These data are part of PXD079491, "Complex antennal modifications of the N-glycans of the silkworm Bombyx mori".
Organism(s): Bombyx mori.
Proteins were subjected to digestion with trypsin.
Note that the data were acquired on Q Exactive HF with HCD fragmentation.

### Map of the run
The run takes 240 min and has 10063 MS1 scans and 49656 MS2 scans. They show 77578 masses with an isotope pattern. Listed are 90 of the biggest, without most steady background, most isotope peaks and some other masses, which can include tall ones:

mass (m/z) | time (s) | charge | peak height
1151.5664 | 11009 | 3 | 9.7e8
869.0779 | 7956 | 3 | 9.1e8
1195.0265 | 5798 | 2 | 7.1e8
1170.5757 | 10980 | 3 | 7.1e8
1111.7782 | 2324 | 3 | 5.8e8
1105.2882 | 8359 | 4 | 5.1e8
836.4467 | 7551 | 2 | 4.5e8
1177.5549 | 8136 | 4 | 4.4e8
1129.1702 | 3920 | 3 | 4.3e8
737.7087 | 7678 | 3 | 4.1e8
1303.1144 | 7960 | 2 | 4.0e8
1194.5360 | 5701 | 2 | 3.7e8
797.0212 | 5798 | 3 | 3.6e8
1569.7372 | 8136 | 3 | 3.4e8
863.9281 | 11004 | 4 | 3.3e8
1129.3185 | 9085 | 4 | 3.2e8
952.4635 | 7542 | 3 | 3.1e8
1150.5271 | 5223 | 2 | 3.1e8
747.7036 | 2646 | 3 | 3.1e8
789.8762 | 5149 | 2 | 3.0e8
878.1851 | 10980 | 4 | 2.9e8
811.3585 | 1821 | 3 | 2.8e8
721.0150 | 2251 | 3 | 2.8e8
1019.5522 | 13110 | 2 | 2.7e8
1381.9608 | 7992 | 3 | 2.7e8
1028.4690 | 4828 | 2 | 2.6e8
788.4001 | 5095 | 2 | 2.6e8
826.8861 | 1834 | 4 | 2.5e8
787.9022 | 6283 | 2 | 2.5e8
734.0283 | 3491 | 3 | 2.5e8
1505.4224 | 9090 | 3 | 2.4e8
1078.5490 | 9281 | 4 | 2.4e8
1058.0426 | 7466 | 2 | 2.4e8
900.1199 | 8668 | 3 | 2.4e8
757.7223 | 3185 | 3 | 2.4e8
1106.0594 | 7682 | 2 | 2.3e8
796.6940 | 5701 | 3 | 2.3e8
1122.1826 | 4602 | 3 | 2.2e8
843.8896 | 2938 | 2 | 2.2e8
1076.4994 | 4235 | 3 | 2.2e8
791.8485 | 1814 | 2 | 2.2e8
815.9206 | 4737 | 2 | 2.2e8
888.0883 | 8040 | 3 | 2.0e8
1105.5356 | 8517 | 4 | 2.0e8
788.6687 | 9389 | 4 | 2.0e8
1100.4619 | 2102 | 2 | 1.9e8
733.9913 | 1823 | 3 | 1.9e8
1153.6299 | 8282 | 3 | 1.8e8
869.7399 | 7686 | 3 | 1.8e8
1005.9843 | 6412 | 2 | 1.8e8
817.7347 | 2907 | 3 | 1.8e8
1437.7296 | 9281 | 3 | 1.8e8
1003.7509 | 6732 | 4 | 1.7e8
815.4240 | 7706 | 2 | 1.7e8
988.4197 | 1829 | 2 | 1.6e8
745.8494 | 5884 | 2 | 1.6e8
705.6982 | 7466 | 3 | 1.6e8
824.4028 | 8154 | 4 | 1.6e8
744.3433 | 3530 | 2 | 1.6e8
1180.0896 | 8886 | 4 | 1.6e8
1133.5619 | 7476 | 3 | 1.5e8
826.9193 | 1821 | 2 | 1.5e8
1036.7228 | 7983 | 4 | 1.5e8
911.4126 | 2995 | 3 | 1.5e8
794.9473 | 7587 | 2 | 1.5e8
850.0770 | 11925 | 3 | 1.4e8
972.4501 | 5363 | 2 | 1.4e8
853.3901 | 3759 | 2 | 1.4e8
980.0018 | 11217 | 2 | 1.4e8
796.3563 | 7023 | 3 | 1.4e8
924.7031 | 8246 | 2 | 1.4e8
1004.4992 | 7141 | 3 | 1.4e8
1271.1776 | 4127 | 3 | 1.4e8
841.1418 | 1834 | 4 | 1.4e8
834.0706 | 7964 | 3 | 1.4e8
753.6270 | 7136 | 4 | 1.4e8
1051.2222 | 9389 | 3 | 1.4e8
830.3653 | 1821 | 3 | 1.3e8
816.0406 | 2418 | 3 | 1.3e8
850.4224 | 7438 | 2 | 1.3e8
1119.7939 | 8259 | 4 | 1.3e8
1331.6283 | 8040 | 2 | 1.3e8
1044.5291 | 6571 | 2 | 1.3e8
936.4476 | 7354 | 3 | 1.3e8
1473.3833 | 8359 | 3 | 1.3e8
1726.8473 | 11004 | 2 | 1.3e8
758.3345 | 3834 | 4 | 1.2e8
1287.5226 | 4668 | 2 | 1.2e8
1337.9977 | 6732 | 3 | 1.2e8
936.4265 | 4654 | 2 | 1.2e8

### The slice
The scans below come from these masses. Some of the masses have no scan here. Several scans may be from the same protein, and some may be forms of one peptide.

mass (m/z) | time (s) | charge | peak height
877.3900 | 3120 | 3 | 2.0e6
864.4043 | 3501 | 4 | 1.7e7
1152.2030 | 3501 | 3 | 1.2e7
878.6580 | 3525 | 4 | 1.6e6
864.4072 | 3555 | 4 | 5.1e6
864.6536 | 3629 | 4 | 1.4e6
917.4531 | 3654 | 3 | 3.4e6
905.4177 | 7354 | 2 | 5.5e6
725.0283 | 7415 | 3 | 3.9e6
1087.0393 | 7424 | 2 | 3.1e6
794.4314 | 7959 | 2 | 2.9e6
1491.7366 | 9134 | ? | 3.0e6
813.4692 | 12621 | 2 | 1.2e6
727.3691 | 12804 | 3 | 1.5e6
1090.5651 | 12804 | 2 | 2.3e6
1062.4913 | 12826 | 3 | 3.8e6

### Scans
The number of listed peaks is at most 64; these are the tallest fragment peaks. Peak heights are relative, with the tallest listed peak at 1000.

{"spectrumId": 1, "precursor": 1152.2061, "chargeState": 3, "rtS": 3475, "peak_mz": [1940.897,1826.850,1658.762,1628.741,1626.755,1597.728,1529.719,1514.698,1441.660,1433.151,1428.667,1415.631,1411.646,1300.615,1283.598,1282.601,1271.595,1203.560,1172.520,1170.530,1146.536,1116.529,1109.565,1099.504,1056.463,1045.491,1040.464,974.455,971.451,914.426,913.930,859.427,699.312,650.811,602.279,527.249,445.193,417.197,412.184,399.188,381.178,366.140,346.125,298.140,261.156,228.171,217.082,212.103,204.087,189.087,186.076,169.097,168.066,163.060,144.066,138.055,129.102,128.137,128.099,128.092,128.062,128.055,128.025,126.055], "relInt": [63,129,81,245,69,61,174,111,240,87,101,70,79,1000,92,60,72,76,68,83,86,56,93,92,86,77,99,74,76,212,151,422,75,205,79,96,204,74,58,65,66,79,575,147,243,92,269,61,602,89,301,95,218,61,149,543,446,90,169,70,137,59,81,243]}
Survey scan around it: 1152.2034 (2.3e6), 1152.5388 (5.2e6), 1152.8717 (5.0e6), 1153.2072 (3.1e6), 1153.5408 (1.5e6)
Best match: SEEVKPEDANASGTVNPAETQPSAADTRPEDNK - secure
Protein: BAG domain-containing protein (692383, A0A8R2GAV6)
Explained peaks:
129.102  y1-H2O+
169.097  internal PA
189.087  a2+
212.103  internal NP
217.082  b2+
228.171  internal VK
261.156  y2+
298.140  internal PAE
346.125  b3+
399.188  internal PAET
412.184  internal NPAE
417.197  a4+
445.193  b4+
527.249  internal PAETQ
602.279  y5+
650.811  y12++
699.312  b14-H2O++
859.427  y7+
913.930  y17++
914.426  y17++ isotope
974.455  y8+
1045.491  y9+
1116.529  y10+
1146.536  precursor-NH3+++
1170.530  b11+
1203.560  y11+
1282.601  y12-H2O+
1283.598  y12-NH3+
1300.615  y12+
1411.646  y13-NH3+
1415.631  b14+
1428.667  y13+
1433.151  y28-NH3++
1441.660  y28++
1514.698  b15+
1529.719  y14+
1597.728  b31++
1628.741  b16+
1658.762  y15+
1826.850  y17+
1940.897  y18+

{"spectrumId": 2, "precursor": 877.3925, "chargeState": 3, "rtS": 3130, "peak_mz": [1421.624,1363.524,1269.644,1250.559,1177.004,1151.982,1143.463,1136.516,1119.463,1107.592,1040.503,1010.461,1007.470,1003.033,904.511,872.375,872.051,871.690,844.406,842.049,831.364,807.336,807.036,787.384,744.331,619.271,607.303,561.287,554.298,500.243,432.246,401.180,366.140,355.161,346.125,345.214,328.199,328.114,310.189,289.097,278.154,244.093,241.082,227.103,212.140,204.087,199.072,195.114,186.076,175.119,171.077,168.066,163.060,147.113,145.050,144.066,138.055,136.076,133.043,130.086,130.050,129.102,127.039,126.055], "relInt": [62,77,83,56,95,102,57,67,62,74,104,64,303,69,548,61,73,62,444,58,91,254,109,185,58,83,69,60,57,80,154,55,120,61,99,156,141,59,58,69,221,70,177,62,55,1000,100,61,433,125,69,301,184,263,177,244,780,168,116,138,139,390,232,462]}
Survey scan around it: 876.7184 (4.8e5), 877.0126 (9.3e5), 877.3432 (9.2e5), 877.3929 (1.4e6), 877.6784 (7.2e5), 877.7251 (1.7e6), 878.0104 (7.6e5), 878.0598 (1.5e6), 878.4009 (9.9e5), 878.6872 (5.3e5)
Best match: KAQPEQETQVQDEC(cam)QSHDVDMK - probable
Protein: BAG domain-containing protein (692383, A0A8R2GAV6)
Explained peaks:
129.102  y1-H2O+
130.086  y1-NH3+
133.043  imm(C(cam))
147.113  y1+
278.154  y2+
310.189  b3-H2O+
328.199  b3+
554.298  b5+
561.287  b10-H2O++
744.331  y6+
831.364  y7+
1040.503  b9+
1119.463  y9+
1143.463  y19-NH3++
1151.982  y19++
1177.004  b20++
1363.524  y11+

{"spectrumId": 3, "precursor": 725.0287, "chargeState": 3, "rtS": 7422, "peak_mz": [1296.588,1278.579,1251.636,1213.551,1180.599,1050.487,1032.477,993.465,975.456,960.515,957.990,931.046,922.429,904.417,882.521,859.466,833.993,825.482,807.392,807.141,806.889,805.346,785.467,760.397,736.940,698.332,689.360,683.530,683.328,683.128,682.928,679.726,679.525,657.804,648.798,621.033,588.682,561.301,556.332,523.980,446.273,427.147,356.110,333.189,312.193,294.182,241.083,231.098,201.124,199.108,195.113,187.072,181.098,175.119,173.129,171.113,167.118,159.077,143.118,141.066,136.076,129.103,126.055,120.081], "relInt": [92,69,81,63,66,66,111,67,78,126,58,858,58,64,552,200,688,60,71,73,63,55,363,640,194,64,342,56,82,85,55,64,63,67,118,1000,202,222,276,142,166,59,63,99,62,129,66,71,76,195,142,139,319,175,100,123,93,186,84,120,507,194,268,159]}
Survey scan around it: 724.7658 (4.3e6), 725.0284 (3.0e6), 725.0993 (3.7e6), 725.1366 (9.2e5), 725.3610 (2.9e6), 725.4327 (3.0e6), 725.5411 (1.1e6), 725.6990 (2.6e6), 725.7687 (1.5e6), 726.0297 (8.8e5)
Best match: EEDALQHVAGYTVAQDISAR - secure
Protein: Fumarylacetoacetate hydrolase isoform B (Q2F600)
Explained peaks:
136.076  imm(Y)
175.119  y1+
231.098  a2+
241.083  b2-H2O+
333.189  y3+
356.110  b3-H2O+
427.147  b4-H2O+
446.273  y4+
561.301  y5+
648.798  b12-H2O++
657.804  b12++
689.360  y6+
698.332  b13-H2O++
760.397  y7+
805.346  b7-H2O+
806.889  b15++
807.392  b15++ isotope
859.466  y8+
904.417  b8-H2O+
922.429  b8+
957.990  y18++
960.515  y9+
975.456  b9-H2O+
993.465  b9+
1032.477  b10-H2O+
1050.487  b10+
1180.599  y11+
1213.551  b11+
1251.636  y12+
1296.588  b12-H2O+

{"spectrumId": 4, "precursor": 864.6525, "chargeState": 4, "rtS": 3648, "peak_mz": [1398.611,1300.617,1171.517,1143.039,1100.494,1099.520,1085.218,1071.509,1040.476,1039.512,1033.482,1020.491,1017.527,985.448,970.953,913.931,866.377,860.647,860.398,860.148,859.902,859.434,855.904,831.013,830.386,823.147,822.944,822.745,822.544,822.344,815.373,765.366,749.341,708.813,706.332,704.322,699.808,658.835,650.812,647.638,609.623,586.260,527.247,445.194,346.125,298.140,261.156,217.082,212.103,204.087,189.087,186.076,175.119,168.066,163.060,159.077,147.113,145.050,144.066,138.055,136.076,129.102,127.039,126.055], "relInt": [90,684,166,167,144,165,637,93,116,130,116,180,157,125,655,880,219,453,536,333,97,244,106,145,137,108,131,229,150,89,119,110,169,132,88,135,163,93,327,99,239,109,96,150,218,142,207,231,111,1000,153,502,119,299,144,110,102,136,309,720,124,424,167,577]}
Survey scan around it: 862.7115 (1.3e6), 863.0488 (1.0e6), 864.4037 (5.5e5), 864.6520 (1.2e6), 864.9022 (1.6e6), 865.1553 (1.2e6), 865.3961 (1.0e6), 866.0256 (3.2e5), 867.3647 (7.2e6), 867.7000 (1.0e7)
Relative to scan 1, this peptide measures about 0.98 Da heavier. Shared peaks include that scan's b2+, b3+, b4+, y2+, y7+, y12+, y12++ and y17++. Moved by the same mass: scan 1's b11+ to 1171.517.
Best match: SEEVKPEDAN(deam)ASGTVNPAETQPSAADTRPEDNK - probable
Protein: BAG domain-containing protein (692383, A0A8R2GAV6)
Explained peaks:
129.102  y1-H2O+
147.113  y1+
159.077  internal AS
189.087  a2+
212.103  internal NP
217.082  b2+
261.156  y2+
298.140  internal PAE
346.125  b3+
445.194  b4+
527.247  internal PAETQ
586.260  b11++
609.623  y17+++
647.638  y18+++
650.812  y12++
699.808  b14-H2O++
706.332  y13-NH3++
708.813  b14++
749.341  b15-H2O++
765.366  y14++
815.373  b16++
859.434  y7+
860.148  precursor-H2O++++
860.398  precursor-NH3++++
860.647  precursor-NH3++++ isotope
913.931  y17++
970.953  y18++
985.448  b9+
1020.491  y19++
1099.520  y21++
1143.039  y22++
1171.517  b11+
1300.617  y12+
1398.611  b14-H2O+

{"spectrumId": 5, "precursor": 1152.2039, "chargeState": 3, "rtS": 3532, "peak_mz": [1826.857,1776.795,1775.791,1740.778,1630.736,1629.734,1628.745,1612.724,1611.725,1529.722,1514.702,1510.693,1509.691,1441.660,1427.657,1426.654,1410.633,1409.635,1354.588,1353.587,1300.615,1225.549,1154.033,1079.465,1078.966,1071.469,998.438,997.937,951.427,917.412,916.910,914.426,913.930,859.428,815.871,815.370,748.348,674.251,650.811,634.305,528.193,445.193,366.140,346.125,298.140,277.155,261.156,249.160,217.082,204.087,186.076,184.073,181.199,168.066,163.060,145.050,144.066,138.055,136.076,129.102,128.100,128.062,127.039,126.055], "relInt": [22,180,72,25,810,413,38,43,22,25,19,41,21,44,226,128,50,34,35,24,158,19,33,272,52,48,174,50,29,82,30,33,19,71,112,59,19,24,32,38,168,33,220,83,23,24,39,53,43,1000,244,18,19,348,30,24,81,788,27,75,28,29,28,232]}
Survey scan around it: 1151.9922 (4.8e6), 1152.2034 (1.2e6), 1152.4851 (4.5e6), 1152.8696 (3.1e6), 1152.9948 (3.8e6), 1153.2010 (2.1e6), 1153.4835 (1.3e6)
Same precursor as scan 1. Shared peaks include scan 1's y2+, y7+, y12+, y12++, y14+, y17+, y17++ and y28++.
Best match: SEEVKPEDANASGTVNPAETQPSAADTRPEDNK - probable
Protein: BAG domain-containing protein (692383, A0A8R2GAV6)
Explained peaks:
129.102  y1-H2O+
217.082  b2+
261.156  y2+
346.125  b3+
445.193  b4+
650.811  y12++
859.428  y7+
913.930  y17++
914.426  y17++ isotope
1300.615  y12+
1441.660  y28++
1514.702  b15+
1529.722  y14+
1611.725  b16-NH3+
1628.745  b16+
1826.857  y17+

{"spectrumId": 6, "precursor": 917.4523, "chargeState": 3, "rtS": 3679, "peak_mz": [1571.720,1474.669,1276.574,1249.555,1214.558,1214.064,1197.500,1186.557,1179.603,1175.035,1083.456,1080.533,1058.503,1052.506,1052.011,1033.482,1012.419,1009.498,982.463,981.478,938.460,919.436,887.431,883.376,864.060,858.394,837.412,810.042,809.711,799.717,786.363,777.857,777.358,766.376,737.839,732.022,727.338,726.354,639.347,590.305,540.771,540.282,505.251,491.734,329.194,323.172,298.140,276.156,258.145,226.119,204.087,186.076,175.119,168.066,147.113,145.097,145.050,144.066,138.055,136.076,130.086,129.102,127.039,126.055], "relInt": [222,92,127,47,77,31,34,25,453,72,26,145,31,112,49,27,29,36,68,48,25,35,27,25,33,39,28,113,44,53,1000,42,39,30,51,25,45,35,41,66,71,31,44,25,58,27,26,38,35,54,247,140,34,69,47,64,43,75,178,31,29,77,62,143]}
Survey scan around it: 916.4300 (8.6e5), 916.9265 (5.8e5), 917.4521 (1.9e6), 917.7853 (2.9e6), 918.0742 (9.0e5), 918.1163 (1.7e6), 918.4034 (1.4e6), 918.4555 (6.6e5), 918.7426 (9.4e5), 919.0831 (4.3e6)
Best match: DKPAEPQTAAAVPPQTDNTEEANVEK - probable
Protein: BAG domain-containing protein (692383, A0A8R2GAV6)
Explained peaks:
129.102  y1-H2O+
130.086  y1-NH3+
147.113  y1+
226.119  b2-H2O+
258.145  y2-H2O+
276.156  y2+
298.140  internal PAE
323.172  b3-H2O+
505.251  b10++
540.282  internal PQTAAA
540.771  b11++
590.305  b12++
737.839  y13++
766.376  b7+
777.358  y14-H2O++
777.857  y14-NH3++
786.363  y14++
919.436  y8+
938.460  b9+
1009.498  b10+
1033.482  y9+
1080.533  b11+
1179.603  b12+
1249.555  y11+
1474.669  y13+
1571.720  y14+

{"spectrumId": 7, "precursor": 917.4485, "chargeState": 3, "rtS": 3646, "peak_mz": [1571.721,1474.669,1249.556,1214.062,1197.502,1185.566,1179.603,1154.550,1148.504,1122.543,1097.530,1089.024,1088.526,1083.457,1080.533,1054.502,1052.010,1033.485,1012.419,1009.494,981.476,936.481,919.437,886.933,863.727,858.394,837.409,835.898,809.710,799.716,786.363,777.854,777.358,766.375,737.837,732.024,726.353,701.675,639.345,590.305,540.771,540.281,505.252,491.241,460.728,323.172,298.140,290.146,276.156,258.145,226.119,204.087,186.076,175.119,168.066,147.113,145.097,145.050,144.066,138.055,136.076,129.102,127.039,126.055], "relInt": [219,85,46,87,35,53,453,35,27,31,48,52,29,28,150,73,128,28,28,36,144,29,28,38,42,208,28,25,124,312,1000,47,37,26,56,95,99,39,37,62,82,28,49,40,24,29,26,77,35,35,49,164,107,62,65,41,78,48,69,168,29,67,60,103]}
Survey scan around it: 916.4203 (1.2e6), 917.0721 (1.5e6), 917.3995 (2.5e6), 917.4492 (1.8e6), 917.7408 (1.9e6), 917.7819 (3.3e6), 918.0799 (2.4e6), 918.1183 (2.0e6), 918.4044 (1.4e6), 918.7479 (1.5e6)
Same precursor as scan 6. Shared peaks include scan 6's y2+, y8+, y9+, y11+, y13+, y13++, y14+ and y14++.
Best match: DKPAEPQTAAAVPPQTDNTEEANVEK - probable
Protein: BAG domain-containing protein (692383, A0A8R2GAV6)
Explained peaks:
129.102  y1-H2O+
147.113  y1+
226.119  b2-H2O+
258.145  y2-H2O+
276.156  y2+
298.140  internal PAE
323.172  b3-H2O+
460.728  b9-H2O++
505.252  b10++
540.281  internal PQTAAA
540.771  b11++
590.305  b12++
737.837  y13++
766.375  b7+
777.358  y14-H2O++
777.854  y14-NH3++
786.363  y14++
835.898  y15++
919.437  y8+
1009.494  b10+
1033.485  y9+
1080.533  b11+
1148.504  y10+
1179.603  b12+
1249.556  y11+
1474.669  y13+
1571.721  y14+

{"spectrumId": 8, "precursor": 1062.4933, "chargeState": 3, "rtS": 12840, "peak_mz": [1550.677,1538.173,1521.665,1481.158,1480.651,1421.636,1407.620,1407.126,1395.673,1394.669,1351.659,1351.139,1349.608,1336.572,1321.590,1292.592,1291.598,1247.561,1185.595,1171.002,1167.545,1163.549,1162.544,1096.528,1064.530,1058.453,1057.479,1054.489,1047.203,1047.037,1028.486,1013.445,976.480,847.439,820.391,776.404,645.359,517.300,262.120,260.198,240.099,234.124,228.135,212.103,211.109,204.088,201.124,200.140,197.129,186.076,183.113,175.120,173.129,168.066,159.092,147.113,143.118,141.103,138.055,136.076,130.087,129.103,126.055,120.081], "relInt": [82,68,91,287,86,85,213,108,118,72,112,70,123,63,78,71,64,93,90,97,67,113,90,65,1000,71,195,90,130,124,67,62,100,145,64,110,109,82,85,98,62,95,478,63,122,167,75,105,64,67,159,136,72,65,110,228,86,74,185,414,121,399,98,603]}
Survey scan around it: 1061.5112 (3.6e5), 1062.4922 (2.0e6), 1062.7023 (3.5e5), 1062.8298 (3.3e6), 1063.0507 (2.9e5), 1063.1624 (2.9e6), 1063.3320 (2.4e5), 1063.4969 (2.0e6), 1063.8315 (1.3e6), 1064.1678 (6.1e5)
Best match: INFDGFC(cam)NIASHFLEEEDAEAMQQELK - probable
Protein: Troponin C 25D (732982, Q1HPU3)
Explained peaks:
120.081  imm(F)
129.103  y1-H2O+
130.087  y1-NH3+
147.113  y1+
200.140  a2+
211.109  b2-NH3+
228.135  b2+
260.198  y2+
517.300  y4+
645.359  y5+
776.404  y6+
847.439  y7+
976.480  y8+
1162.544  y10+
1163.549  y10+ isotope
1291.598  y11+
1292.592  y11+ isotope

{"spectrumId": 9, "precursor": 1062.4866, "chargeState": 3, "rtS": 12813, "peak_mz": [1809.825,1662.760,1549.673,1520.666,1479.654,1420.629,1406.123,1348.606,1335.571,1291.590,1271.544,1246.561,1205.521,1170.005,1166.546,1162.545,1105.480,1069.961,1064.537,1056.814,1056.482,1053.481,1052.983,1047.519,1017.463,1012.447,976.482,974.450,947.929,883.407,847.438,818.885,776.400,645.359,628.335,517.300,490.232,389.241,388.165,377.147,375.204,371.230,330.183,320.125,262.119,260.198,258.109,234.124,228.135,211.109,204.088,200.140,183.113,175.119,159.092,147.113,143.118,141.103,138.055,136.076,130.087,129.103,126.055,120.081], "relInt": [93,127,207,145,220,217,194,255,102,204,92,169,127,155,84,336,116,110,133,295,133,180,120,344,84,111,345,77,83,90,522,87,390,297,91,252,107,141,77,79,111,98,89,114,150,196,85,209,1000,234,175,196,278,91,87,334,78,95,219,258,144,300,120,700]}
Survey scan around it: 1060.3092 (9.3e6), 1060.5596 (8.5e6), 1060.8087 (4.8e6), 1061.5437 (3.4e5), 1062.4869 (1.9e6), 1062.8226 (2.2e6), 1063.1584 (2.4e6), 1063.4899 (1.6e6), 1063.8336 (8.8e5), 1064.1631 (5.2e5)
Same precursor as scan 8 and at about the same time. Shared peaks include scan 8's y2+, y4+, y5+, y6+, y7+, y8+, y10+ and y11+.
Best match: INFDGFC(cam)NIASHFLEEEDAEAMQQELK - secure
Protein: Troponin C 25D (732982, Q1HPU3)
Explained peaks:
120.081  imm(F)
129.103  y1-H2O+
130.087  y1-NH3+
147.113  y1+
200.140  a2+
211.109  b2-NH3+
228.135  b2+
234.124  internal NF-CO
258.109  internal QE
260.198  y2+
262.119  internal NF
320.125  internal FDG
371.230  y3-H2O+
375.204  b3+
377.147  internal NFD
388.165  internal C(cam)NI
389.241  y3+
490.232  b4+
517.300  y4+
628.335  y5-NH3+
645.359  y5+
776.400  y6+
818.885  b14++
847.438  y7+
883.407  b15++
947.929  b16++
976.482  y8+
1012.447  b17++
1017.463  y17++
1047.519  y9+
1052.983  y18++
1053.481  y18++ isotope
1056.482  precursor-H2O+++
1056.814  precursor-NH3+++
1069.961  b18++
1105.480  b19++
1162.545  y10+
1166.546  y20++
1170.005  b20++
1205.521  b21++
1246.561  y21++
1291.590  y11+
1348.606  y23++
1406.123  y24++
1420.629  y12+
1479.654  y25++
1549.673  y13+
1662.760  y14+
1809.825  y15+

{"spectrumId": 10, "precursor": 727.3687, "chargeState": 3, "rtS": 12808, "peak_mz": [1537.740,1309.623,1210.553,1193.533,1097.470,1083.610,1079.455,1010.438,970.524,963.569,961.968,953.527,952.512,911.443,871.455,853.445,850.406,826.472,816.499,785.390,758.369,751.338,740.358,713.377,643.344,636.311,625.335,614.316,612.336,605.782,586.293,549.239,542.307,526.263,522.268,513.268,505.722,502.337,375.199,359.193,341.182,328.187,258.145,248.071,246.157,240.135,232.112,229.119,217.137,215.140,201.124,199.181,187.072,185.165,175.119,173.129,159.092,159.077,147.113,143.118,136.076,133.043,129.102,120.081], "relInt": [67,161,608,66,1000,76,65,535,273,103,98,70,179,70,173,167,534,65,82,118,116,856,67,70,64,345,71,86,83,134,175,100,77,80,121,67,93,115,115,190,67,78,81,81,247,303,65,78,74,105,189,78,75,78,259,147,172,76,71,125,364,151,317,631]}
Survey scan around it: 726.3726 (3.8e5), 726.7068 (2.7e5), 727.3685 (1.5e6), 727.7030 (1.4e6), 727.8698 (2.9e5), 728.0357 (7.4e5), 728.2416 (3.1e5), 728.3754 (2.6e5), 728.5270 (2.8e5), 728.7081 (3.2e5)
Best match: GSLTGGAVDLVLSC(cam)VDNFEAR - secure
Protein: Ubiquitin-like modifier-activating enzyme 5 (B9VJ80)
Explained peaks:
120.081  imm(F)
133.043  imm(C(cam))
159.077  internal TG
173.129  internal SL-CO
175.119  y1+
201.124  internal SL
215.140  internal LT
229.119  internal DL
240.135  b3-H2O+
246.157  y2+
248.071  internal SC(cam)
258.145  b3+
328.187  internal VDL
341.182  b4-H2O+
359.193  b4+
375.199  y3+
505.722  y8++
522.268  y4+
526.263  b7-H2O+
549.239  y9++
605.782  y10++
625.335  b8-H2O+
636.311  y5+
643.344  b8+
740.358  b9-H2O+
751.338  y6+
758.369  b9+
850.406  y7+
853.445  b10-H2O+
871.455  b10+
911.443  y17++
952.512  b11-H2O+
961.968  y18++
970.524  b11+
1010.438  y8+
1079.455  y9-H2O+
1083.610  b12+
1097.470  y9+
1193.533  y10-NH3+
1210.553  y10+
1309.623  y11+
1537.740  y13+

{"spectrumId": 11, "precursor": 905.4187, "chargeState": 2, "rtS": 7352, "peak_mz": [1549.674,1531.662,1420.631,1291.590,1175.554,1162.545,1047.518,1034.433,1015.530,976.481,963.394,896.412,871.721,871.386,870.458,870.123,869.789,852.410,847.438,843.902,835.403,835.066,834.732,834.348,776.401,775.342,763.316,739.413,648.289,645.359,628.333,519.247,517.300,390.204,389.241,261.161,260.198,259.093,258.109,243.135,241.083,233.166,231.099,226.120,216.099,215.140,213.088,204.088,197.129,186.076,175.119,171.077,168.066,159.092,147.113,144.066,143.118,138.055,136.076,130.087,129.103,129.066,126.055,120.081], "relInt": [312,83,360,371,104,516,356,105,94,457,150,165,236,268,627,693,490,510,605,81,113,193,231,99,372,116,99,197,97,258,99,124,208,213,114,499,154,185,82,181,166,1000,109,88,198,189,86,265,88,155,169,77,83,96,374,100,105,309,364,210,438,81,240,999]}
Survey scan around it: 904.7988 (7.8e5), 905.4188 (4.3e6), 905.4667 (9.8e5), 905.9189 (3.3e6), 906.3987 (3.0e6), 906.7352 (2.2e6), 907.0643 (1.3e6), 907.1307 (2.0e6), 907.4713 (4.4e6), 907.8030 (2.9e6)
Against scan 9, the neutral mass is about 1375.62 Da lighter. Shared peaks include that scan's y6+, y7+, y8+, y9+, y10+, y11+, y12+ and y13+.
Best match: FLEEEDAEAMQQELK - secure
Protein: Troponin C 25D (732982, Q1HPU3)
Explained peaks:
120.081  imm(F)
129.103  y1-H2O+
130.087  y1-NH3+
147.113  y1+
215.140  internal LE-CO
231.099  internal EE-CO
233.166  a2+
241.083  internal EE-H2O
243.135  internal LE
258.109  internal QE
259.093  internal EE
260.198  y2+
261.161  b2+
389.241  y3+
390.204  b3+
517.300  y4+
519.247  b4+
628.333  y5-NH3+
645.359  y5+
648.289  b5+
763.316  b6+
775.342  y13++
776.401  y6+
834.348  b7+
847.438  y7+
896.412  precursor-H2O++
963.394  b8+
976.481  y8+
1034.433  b9+
1047.518  y9+
1162.545  y10+
1291.590  y11+
1420.631  y12+
1531.662  y13-H2O+
1549.674  y13+

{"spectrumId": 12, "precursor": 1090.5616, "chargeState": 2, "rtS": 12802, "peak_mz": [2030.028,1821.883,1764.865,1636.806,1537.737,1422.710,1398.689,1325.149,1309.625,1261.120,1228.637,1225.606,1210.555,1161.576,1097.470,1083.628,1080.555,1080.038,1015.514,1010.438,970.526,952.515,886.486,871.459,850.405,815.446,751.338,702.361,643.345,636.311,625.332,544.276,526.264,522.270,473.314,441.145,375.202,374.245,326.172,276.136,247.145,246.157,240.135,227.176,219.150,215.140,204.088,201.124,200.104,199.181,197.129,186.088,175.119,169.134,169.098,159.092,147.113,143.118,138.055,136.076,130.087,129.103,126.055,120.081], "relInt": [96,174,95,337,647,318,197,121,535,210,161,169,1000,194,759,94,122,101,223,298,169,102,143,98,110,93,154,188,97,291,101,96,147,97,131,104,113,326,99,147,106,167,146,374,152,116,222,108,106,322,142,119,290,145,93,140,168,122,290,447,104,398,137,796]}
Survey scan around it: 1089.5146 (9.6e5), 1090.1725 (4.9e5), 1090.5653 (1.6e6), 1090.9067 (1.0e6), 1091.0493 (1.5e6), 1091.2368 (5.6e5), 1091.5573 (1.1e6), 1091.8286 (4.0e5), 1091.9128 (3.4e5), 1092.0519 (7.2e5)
Same neutral mass as scan 10, in a different charge state and at about the same time. Recurring here: that scan's y5+, y6+, y7+, y8+, y9+, y10+, y11+ and y13+.
Best match: GSLTGGAVDLVLSC(cam)VDNFEAR - probable
Protein: Ubiquitin-like modifier-activating enzyme 5 (B9VJ80)
Explained peaks:
120.081  imm(F)
175.119  y1+
186.088  internal GGA
197.129  internal LT-H2O
201.124  internal SL
215.140  internal LT
240.135  b3-H2O+
246.157  y2+
375.202  y3+
522.270  y4+
526.264  b7-H2O+
544.276  b7+
625.332  b8-H2O+
636.311  y5+
643.345  b8+
751.338  y6+
850.405  y7+
871.459  b10+
952.515  b11-H2O+
970.526  b11+
1010.438  y8+
1097.470  y9+
1210.555  y10+
1309.625  y11+
1422.710  y12+
1537.737  y13+
1636.806  y14+
1764.865  y16+
1821.883  y17+

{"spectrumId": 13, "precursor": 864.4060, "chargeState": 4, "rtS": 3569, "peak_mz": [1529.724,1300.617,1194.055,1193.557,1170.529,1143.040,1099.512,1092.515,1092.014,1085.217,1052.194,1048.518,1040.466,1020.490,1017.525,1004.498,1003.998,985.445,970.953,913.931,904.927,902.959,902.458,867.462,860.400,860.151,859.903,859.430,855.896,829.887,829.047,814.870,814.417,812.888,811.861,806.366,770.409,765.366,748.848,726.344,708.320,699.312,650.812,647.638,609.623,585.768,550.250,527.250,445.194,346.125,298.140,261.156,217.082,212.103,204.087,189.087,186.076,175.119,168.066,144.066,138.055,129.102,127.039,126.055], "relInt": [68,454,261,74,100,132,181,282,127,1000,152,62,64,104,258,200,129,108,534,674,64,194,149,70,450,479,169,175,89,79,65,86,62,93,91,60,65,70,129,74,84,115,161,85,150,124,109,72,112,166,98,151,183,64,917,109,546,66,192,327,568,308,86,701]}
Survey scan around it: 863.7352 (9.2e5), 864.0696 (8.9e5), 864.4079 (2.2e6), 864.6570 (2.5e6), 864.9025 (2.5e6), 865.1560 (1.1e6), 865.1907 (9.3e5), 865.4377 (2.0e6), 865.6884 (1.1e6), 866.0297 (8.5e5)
Same neutral mass as scan 1, in a different charge state, but 2 min later. The peaks in common include that scan's b4+, b11+, y2+, y7+, y12+, y12++, y14+ and y17++.
Best match: SEEVKPEDANASGTVNPAETQPSAADTRPEDNK - probable
Protein: BAG domain-containing protein (692383, A0A8R2GAV6)
Explained peaks:
129.102  y1-H2O+
189.087  a2+
217.082  b2+
261.156  y2+
298.140  internal PAE
346.125  b3+
445.194  b4+
527.250  internal PAETQ
550.250  b10++
585.768  b11++
609.623  y17+++
647.638  y18+++
650.812  y12++
699.312  b14-H2O++
708.320  b14++
748.848  b15-H2O++
765.366  y14++
806.366  b16-NH3++
814.870  b16++
829.887  y15++
859.430  y7+
859.903  precursor-H2O++++
860.151  precursor-NH3++++
860.400  precursor-NH3++++ isotope
904.927  y17-H2O++
913.931  y17++
970.953  y18++
985.445  b9+
1020.490  y19++
1143.040  y22++
1170.529  b11+
1300.617  y12+
1529.724  y14+

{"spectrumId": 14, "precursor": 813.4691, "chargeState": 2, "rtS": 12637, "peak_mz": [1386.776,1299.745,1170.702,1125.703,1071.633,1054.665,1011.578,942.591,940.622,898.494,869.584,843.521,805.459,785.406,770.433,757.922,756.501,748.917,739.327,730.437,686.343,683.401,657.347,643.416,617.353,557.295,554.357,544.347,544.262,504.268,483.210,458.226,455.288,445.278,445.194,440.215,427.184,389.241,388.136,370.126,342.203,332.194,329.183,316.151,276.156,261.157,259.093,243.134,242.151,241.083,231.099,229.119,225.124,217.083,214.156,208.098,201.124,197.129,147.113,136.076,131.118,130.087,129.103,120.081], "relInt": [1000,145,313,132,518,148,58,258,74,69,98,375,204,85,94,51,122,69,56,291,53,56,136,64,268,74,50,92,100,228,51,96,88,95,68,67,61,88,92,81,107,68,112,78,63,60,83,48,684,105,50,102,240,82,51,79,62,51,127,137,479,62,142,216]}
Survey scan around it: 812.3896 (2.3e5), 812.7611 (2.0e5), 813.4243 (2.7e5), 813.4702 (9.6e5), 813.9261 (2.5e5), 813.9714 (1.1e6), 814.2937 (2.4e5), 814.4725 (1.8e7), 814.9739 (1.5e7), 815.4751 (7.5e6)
Best match: EEELANAILVVLANK - secure
Protein: ADP-ribosylation factor-like protein 1 (A0A8R1WKN2)
Explained peaks:
129.103  y1-H2O+
130.087  y1-NH3+
147.113  y1+
231.099  a2+
241.083  b2-H2O+
259.093  b2+
261.157  y2+
332.194  y3+
370.126  b3-H2O+
388.136  b3+
445.278  y4+
483.210  b4-H2O+
544.347  y5+
643.416  y6+
739.327  b7-H2O+
756.501  y7+
869.584  y8+
940.622  y9+
1054.665  y10+
1125.703  y11+

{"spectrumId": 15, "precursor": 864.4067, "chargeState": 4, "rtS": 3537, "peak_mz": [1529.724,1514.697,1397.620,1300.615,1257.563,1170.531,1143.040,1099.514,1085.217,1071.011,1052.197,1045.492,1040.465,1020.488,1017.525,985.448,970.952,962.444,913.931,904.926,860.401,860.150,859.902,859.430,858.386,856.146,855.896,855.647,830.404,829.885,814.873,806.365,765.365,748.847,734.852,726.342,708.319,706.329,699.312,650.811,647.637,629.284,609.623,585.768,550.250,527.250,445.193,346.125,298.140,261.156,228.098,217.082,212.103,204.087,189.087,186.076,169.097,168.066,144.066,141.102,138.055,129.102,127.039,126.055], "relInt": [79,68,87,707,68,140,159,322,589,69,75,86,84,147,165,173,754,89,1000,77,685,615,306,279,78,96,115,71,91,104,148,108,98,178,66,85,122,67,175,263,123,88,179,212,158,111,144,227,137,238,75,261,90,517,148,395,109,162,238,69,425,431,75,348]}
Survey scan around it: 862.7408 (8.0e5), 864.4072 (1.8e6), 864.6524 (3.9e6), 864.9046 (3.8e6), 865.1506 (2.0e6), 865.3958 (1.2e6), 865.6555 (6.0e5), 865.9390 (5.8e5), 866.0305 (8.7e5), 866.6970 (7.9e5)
Same neutral mass as scan 1, in a different charge state. The peaks in common include scan 1's b15+, y2+, y7+, y9+, y12+, y12++, y14+ and y17++.
Best match: SEEVKPEDANASGTVNPAETQPSAADTRPEDNK - secure
Protein: BAG domain-containing protein (692383, A0A8R2GAV6)
Explained peaks:
129.102  y1-H2O+
141.102  internal PA-CO
169.097  internal PA
189.087  a2+
212.103  internal NP
217.082  b2+
261.156  y2+
298.140  internal PAE
346.125  b3+
445.193  b4+
527.250  internal PAETQ
550.250  b10++
585.768  b11++
609.623  y17+++
629.284  b12++
647.637  y18+++
650.811  y12++
699.312  b14-H2O++
706.329  y13-NH3++
708.319  b14++
748.847  b15-H2O++
765.365  y14++
806.365  b16-NH3++
814.873  b16++
829.885  y15++
859.430  y7+
859.902  precursor-H2O++++
860.150  precursor-NH3++++
860.401  precursor-NH3++++ isotope
904.926  y17-H2O++
913.931  y17++
962.444  y18-NH3++
970.952  y18++
985.448  b9+
1020.488  y19++
1045.492  y9+
1071.011  y20++
1099.514  y21++
1143.040  y22++
1170.531  b11+
1257.563  b12+
1300.615  y12+
1397.620  b14-H2O+
1514.697  b15+
1529.724  y14+

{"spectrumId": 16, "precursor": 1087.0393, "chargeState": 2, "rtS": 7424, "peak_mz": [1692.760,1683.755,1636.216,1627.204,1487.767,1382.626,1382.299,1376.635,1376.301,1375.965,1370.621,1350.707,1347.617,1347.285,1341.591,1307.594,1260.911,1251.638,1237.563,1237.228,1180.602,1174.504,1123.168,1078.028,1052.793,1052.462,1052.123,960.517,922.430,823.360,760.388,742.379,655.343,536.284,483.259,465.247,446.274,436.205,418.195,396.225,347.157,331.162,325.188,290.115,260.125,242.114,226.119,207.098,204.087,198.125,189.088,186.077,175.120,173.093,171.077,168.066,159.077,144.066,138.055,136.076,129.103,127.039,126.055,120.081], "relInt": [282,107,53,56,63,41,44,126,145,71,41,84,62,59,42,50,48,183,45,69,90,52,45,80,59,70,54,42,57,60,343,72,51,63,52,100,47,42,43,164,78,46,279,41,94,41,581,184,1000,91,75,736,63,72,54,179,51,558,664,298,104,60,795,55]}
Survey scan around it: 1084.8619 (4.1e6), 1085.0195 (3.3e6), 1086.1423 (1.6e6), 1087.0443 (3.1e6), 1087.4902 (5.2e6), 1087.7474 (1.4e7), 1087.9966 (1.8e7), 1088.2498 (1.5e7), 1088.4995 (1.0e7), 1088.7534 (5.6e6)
Same neutral mass as scan 3, in a different charge state and at about the same time. Recurring here: that scan's b8+, y1+, y4+, y9+, y11+ and y12+.
Best match: EEDALQHVAGYTVAQDISAR - probable
Protein: Fumarylacetoacetate hydrolase isoform B (Q2F600)
Explained peaks:
136.076  imm(Y)
175.120  y1+
446.274  y4+
823.360  b7+
922.430  b8+
960.517  y9+
1078.028  precursor-H2O++
1180.602  y11+
1251.638  y12+
1350.707  y13+
1487.767  y14+

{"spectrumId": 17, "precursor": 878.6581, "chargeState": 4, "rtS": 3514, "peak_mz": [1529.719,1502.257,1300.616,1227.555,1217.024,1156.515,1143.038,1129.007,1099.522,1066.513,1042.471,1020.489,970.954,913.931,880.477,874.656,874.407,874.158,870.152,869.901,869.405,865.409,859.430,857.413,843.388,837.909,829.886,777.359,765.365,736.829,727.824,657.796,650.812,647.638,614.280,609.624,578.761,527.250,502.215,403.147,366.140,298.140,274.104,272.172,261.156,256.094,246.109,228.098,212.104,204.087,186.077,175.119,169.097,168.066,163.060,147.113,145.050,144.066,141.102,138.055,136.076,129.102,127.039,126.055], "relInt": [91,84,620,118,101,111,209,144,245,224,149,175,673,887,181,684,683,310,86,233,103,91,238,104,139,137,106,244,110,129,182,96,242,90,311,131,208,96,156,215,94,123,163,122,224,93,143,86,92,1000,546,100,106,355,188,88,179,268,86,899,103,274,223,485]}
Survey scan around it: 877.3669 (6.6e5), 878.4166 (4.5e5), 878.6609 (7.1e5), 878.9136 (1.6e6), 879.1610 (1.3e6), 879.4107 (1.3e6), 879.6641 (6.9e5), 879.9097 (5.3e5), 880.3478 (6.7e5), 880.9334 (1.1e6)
Best match: (cam)-SEEVKPEDANASGTVNPAETQPSAADTRPEDNK - outside chance; or SE(cam)EVKPEDANASGTVNPAETQPSAADTRPEDNK - outside chance
The doubt is over which residue is modified.
Protein: BAG domain-containing protein (692383, A0A8R2GAV6), if the peptide is right
Explained peaks, assuming the first:
129.102  y1-H2O+
141.102  internal PA-CO
147.113  y1+
169.097  internal PA
212.104  internal NP
246.109  a2+
256.094  b2-H2O+
261.156  y2+
274.104  b2+
298.140  internal PAE
403.147  b3+
502.215  b4+
527.250  internal PAETQ
578.761  b10++
609.624  y17+++
614.280  b11++
647.638  y18+++
650.812  y12++
657.796  b12++
727.824  b14-H2O++
736.829  b14++
765.365  y14++
777.359  b15-H2O++
829.886  y15++
843.388  b16++
859.430  y7+
865.409  y16++
874.158  precursor-H2O++++
874.407  precursor-NH3++++
874.656  precursor-NH3++++ isotope
913.931  y17++
970.954  y18++
1020.489  y19++
1042.471  b9+
1099.522  y21++
1143.038  y22++
1156.515  b10+
1227.555  b11+
1300.616  y12+
1529.719  y14+

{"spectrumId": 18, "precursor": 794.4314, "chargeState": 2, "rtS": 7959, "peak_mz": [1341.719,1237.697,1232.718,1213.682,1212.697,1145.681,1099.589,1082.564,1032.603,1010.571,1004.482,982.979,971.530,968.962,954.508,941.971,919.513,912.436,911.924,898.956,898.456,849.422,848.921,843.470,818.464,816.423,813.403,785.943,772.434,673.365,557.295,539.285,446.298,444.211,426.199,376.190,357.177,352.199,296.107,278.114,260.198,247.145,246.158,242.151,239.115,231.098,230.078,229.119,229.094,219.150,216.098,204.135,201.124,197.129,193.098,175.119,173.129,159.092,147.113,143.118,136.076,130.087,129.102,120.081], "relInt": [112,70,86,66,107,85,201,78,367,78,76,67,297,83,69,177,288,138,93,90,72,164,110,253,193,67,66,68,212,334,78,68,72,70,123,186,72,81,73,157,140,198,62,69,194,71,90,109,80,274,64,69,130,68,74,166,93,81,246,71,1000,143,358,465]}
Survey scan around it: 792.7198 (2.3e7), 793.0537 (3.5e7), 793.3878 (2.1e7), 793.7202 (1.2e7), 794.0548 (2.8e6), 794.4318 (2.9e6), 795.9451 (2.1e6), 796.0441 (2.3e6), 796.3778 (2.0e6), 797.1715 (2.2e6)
Best match: FVELQQAVGQELAR - secure
Protein: Protein phosphatase PP2A regulatory subunit A (101741848, A0A8R2AK35)
Explained peaks:
120.081  imm(F)
175.119  y1+
219.150  a2+
246.158  y2+
247.145  b2+
376.190  b3+
673.365  y6+
772.434  y7+
816.423  b7+
843.470  y8+
954.508  b9-H2O+
971.530  y9+
1082.564  b10-H2O+
1099.589  y10+
1341.719  y12+

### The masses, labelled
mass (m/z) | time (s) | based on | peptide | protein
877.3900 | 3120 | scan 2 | KAQPEQETQVQDEC(cam)QSHDVDMK | BAG domain-containing protein (A0A8R2GAV6)
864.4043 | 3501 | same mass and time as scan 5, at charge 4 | SEEVKPEDANASGTVNPAETQPSAADTRPEDNK | BAG domain-containing protein (A0A8R2GAV6)
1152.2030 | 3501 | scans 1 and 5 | SEEVKPEDANASGTVNPAETQPSAADTRPEDNK | BAG domain-containing protein (A0A8R2GAV6)
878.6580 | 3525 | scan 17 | (cam)-SEEVKPEDANASGTVNPAETQPSAADTRPEDNK (only a guess) | BAG domain-containing protein (A0A8R2GAV6), if the peptide is right
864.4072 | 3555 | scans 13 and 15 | SEEVKPEDANASGTVNPAETQPSAADTRPEDNK | BAG domain-containing protein (A0A8R2GAV6)
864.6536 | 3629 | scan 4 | SEEVKPEDAN(deam)ASGTVNPAETQPSAADTRPEDNK | BAG domain-containing protein (A0A8R2GAV6)
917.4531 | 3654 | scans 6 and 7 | DKPAEPQTAAAVPPQTDNTEEANVEK | BAG domain-containing protein (A0A8R2GAV6)
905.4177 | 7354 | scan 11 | FLEEEDAEAMQQELK | Troponin C 25D (Q1HPU3)
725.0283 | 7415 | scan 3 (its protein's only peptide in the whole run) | EEDALQHVAGYTVAQDISAR | Fumarylacetoacetate hydrolase isoform B (Q2F600) (rests on one peptide)
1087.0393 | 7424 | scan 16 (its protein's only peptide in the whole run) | EEDALQHVAGYTVAQDISAR | Fumarylacetoacetate hydrolase isoform B (Q2F600) (rests on one peptide)
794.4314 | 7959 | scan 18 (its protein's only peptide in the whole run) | FVELQQAVGQELAR | Protein phosphatase PP2A regulatory subunit A (A0A8R2AK35) (rests on one peptide)
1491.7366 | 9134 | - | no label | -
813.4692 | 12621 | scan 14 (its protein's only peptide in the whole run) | EEELANAILVVLANK | ADP-ribosylation factor-like protein 1 (A0A8R1WKN2) (rests on one peptide)
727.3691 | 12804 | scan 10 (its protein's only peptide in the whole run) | GSLTGGAVDLVLSC(cam)VDNFEAR | Ubiquitin-like modifier-activating enzyme 5 (B9VJ80) (rests on one peptide)
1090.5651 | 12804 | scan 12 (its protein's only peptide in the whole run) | GSLTGGAVDLVLSC(cam)VDNFEAR | Ubiquitin-like modifier-activating enzyme 5 (B9VJ80) (rests on one peptide)
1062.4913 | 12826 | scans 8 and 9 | INFDGFC(cam)NIASHFLEEEDAEAMQQELK | Troponin C 25D (Q1HPU3)

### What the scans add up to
- Scans 1, 2, 4, 5, 6, 7, 13 and 15: 3 peptides of BAG domain-containing protein (692383, A0A8R2GAV6). These scans cover residues 457-478, 508-533 and 559-591 of its 669 residues. Scan 17 may belong here too.
- Scans 8, 9 and 11: 2 peptides of Troponin C 25D (732982, Q1HPU3). These scans cover residues 63-89 of its 151 residues.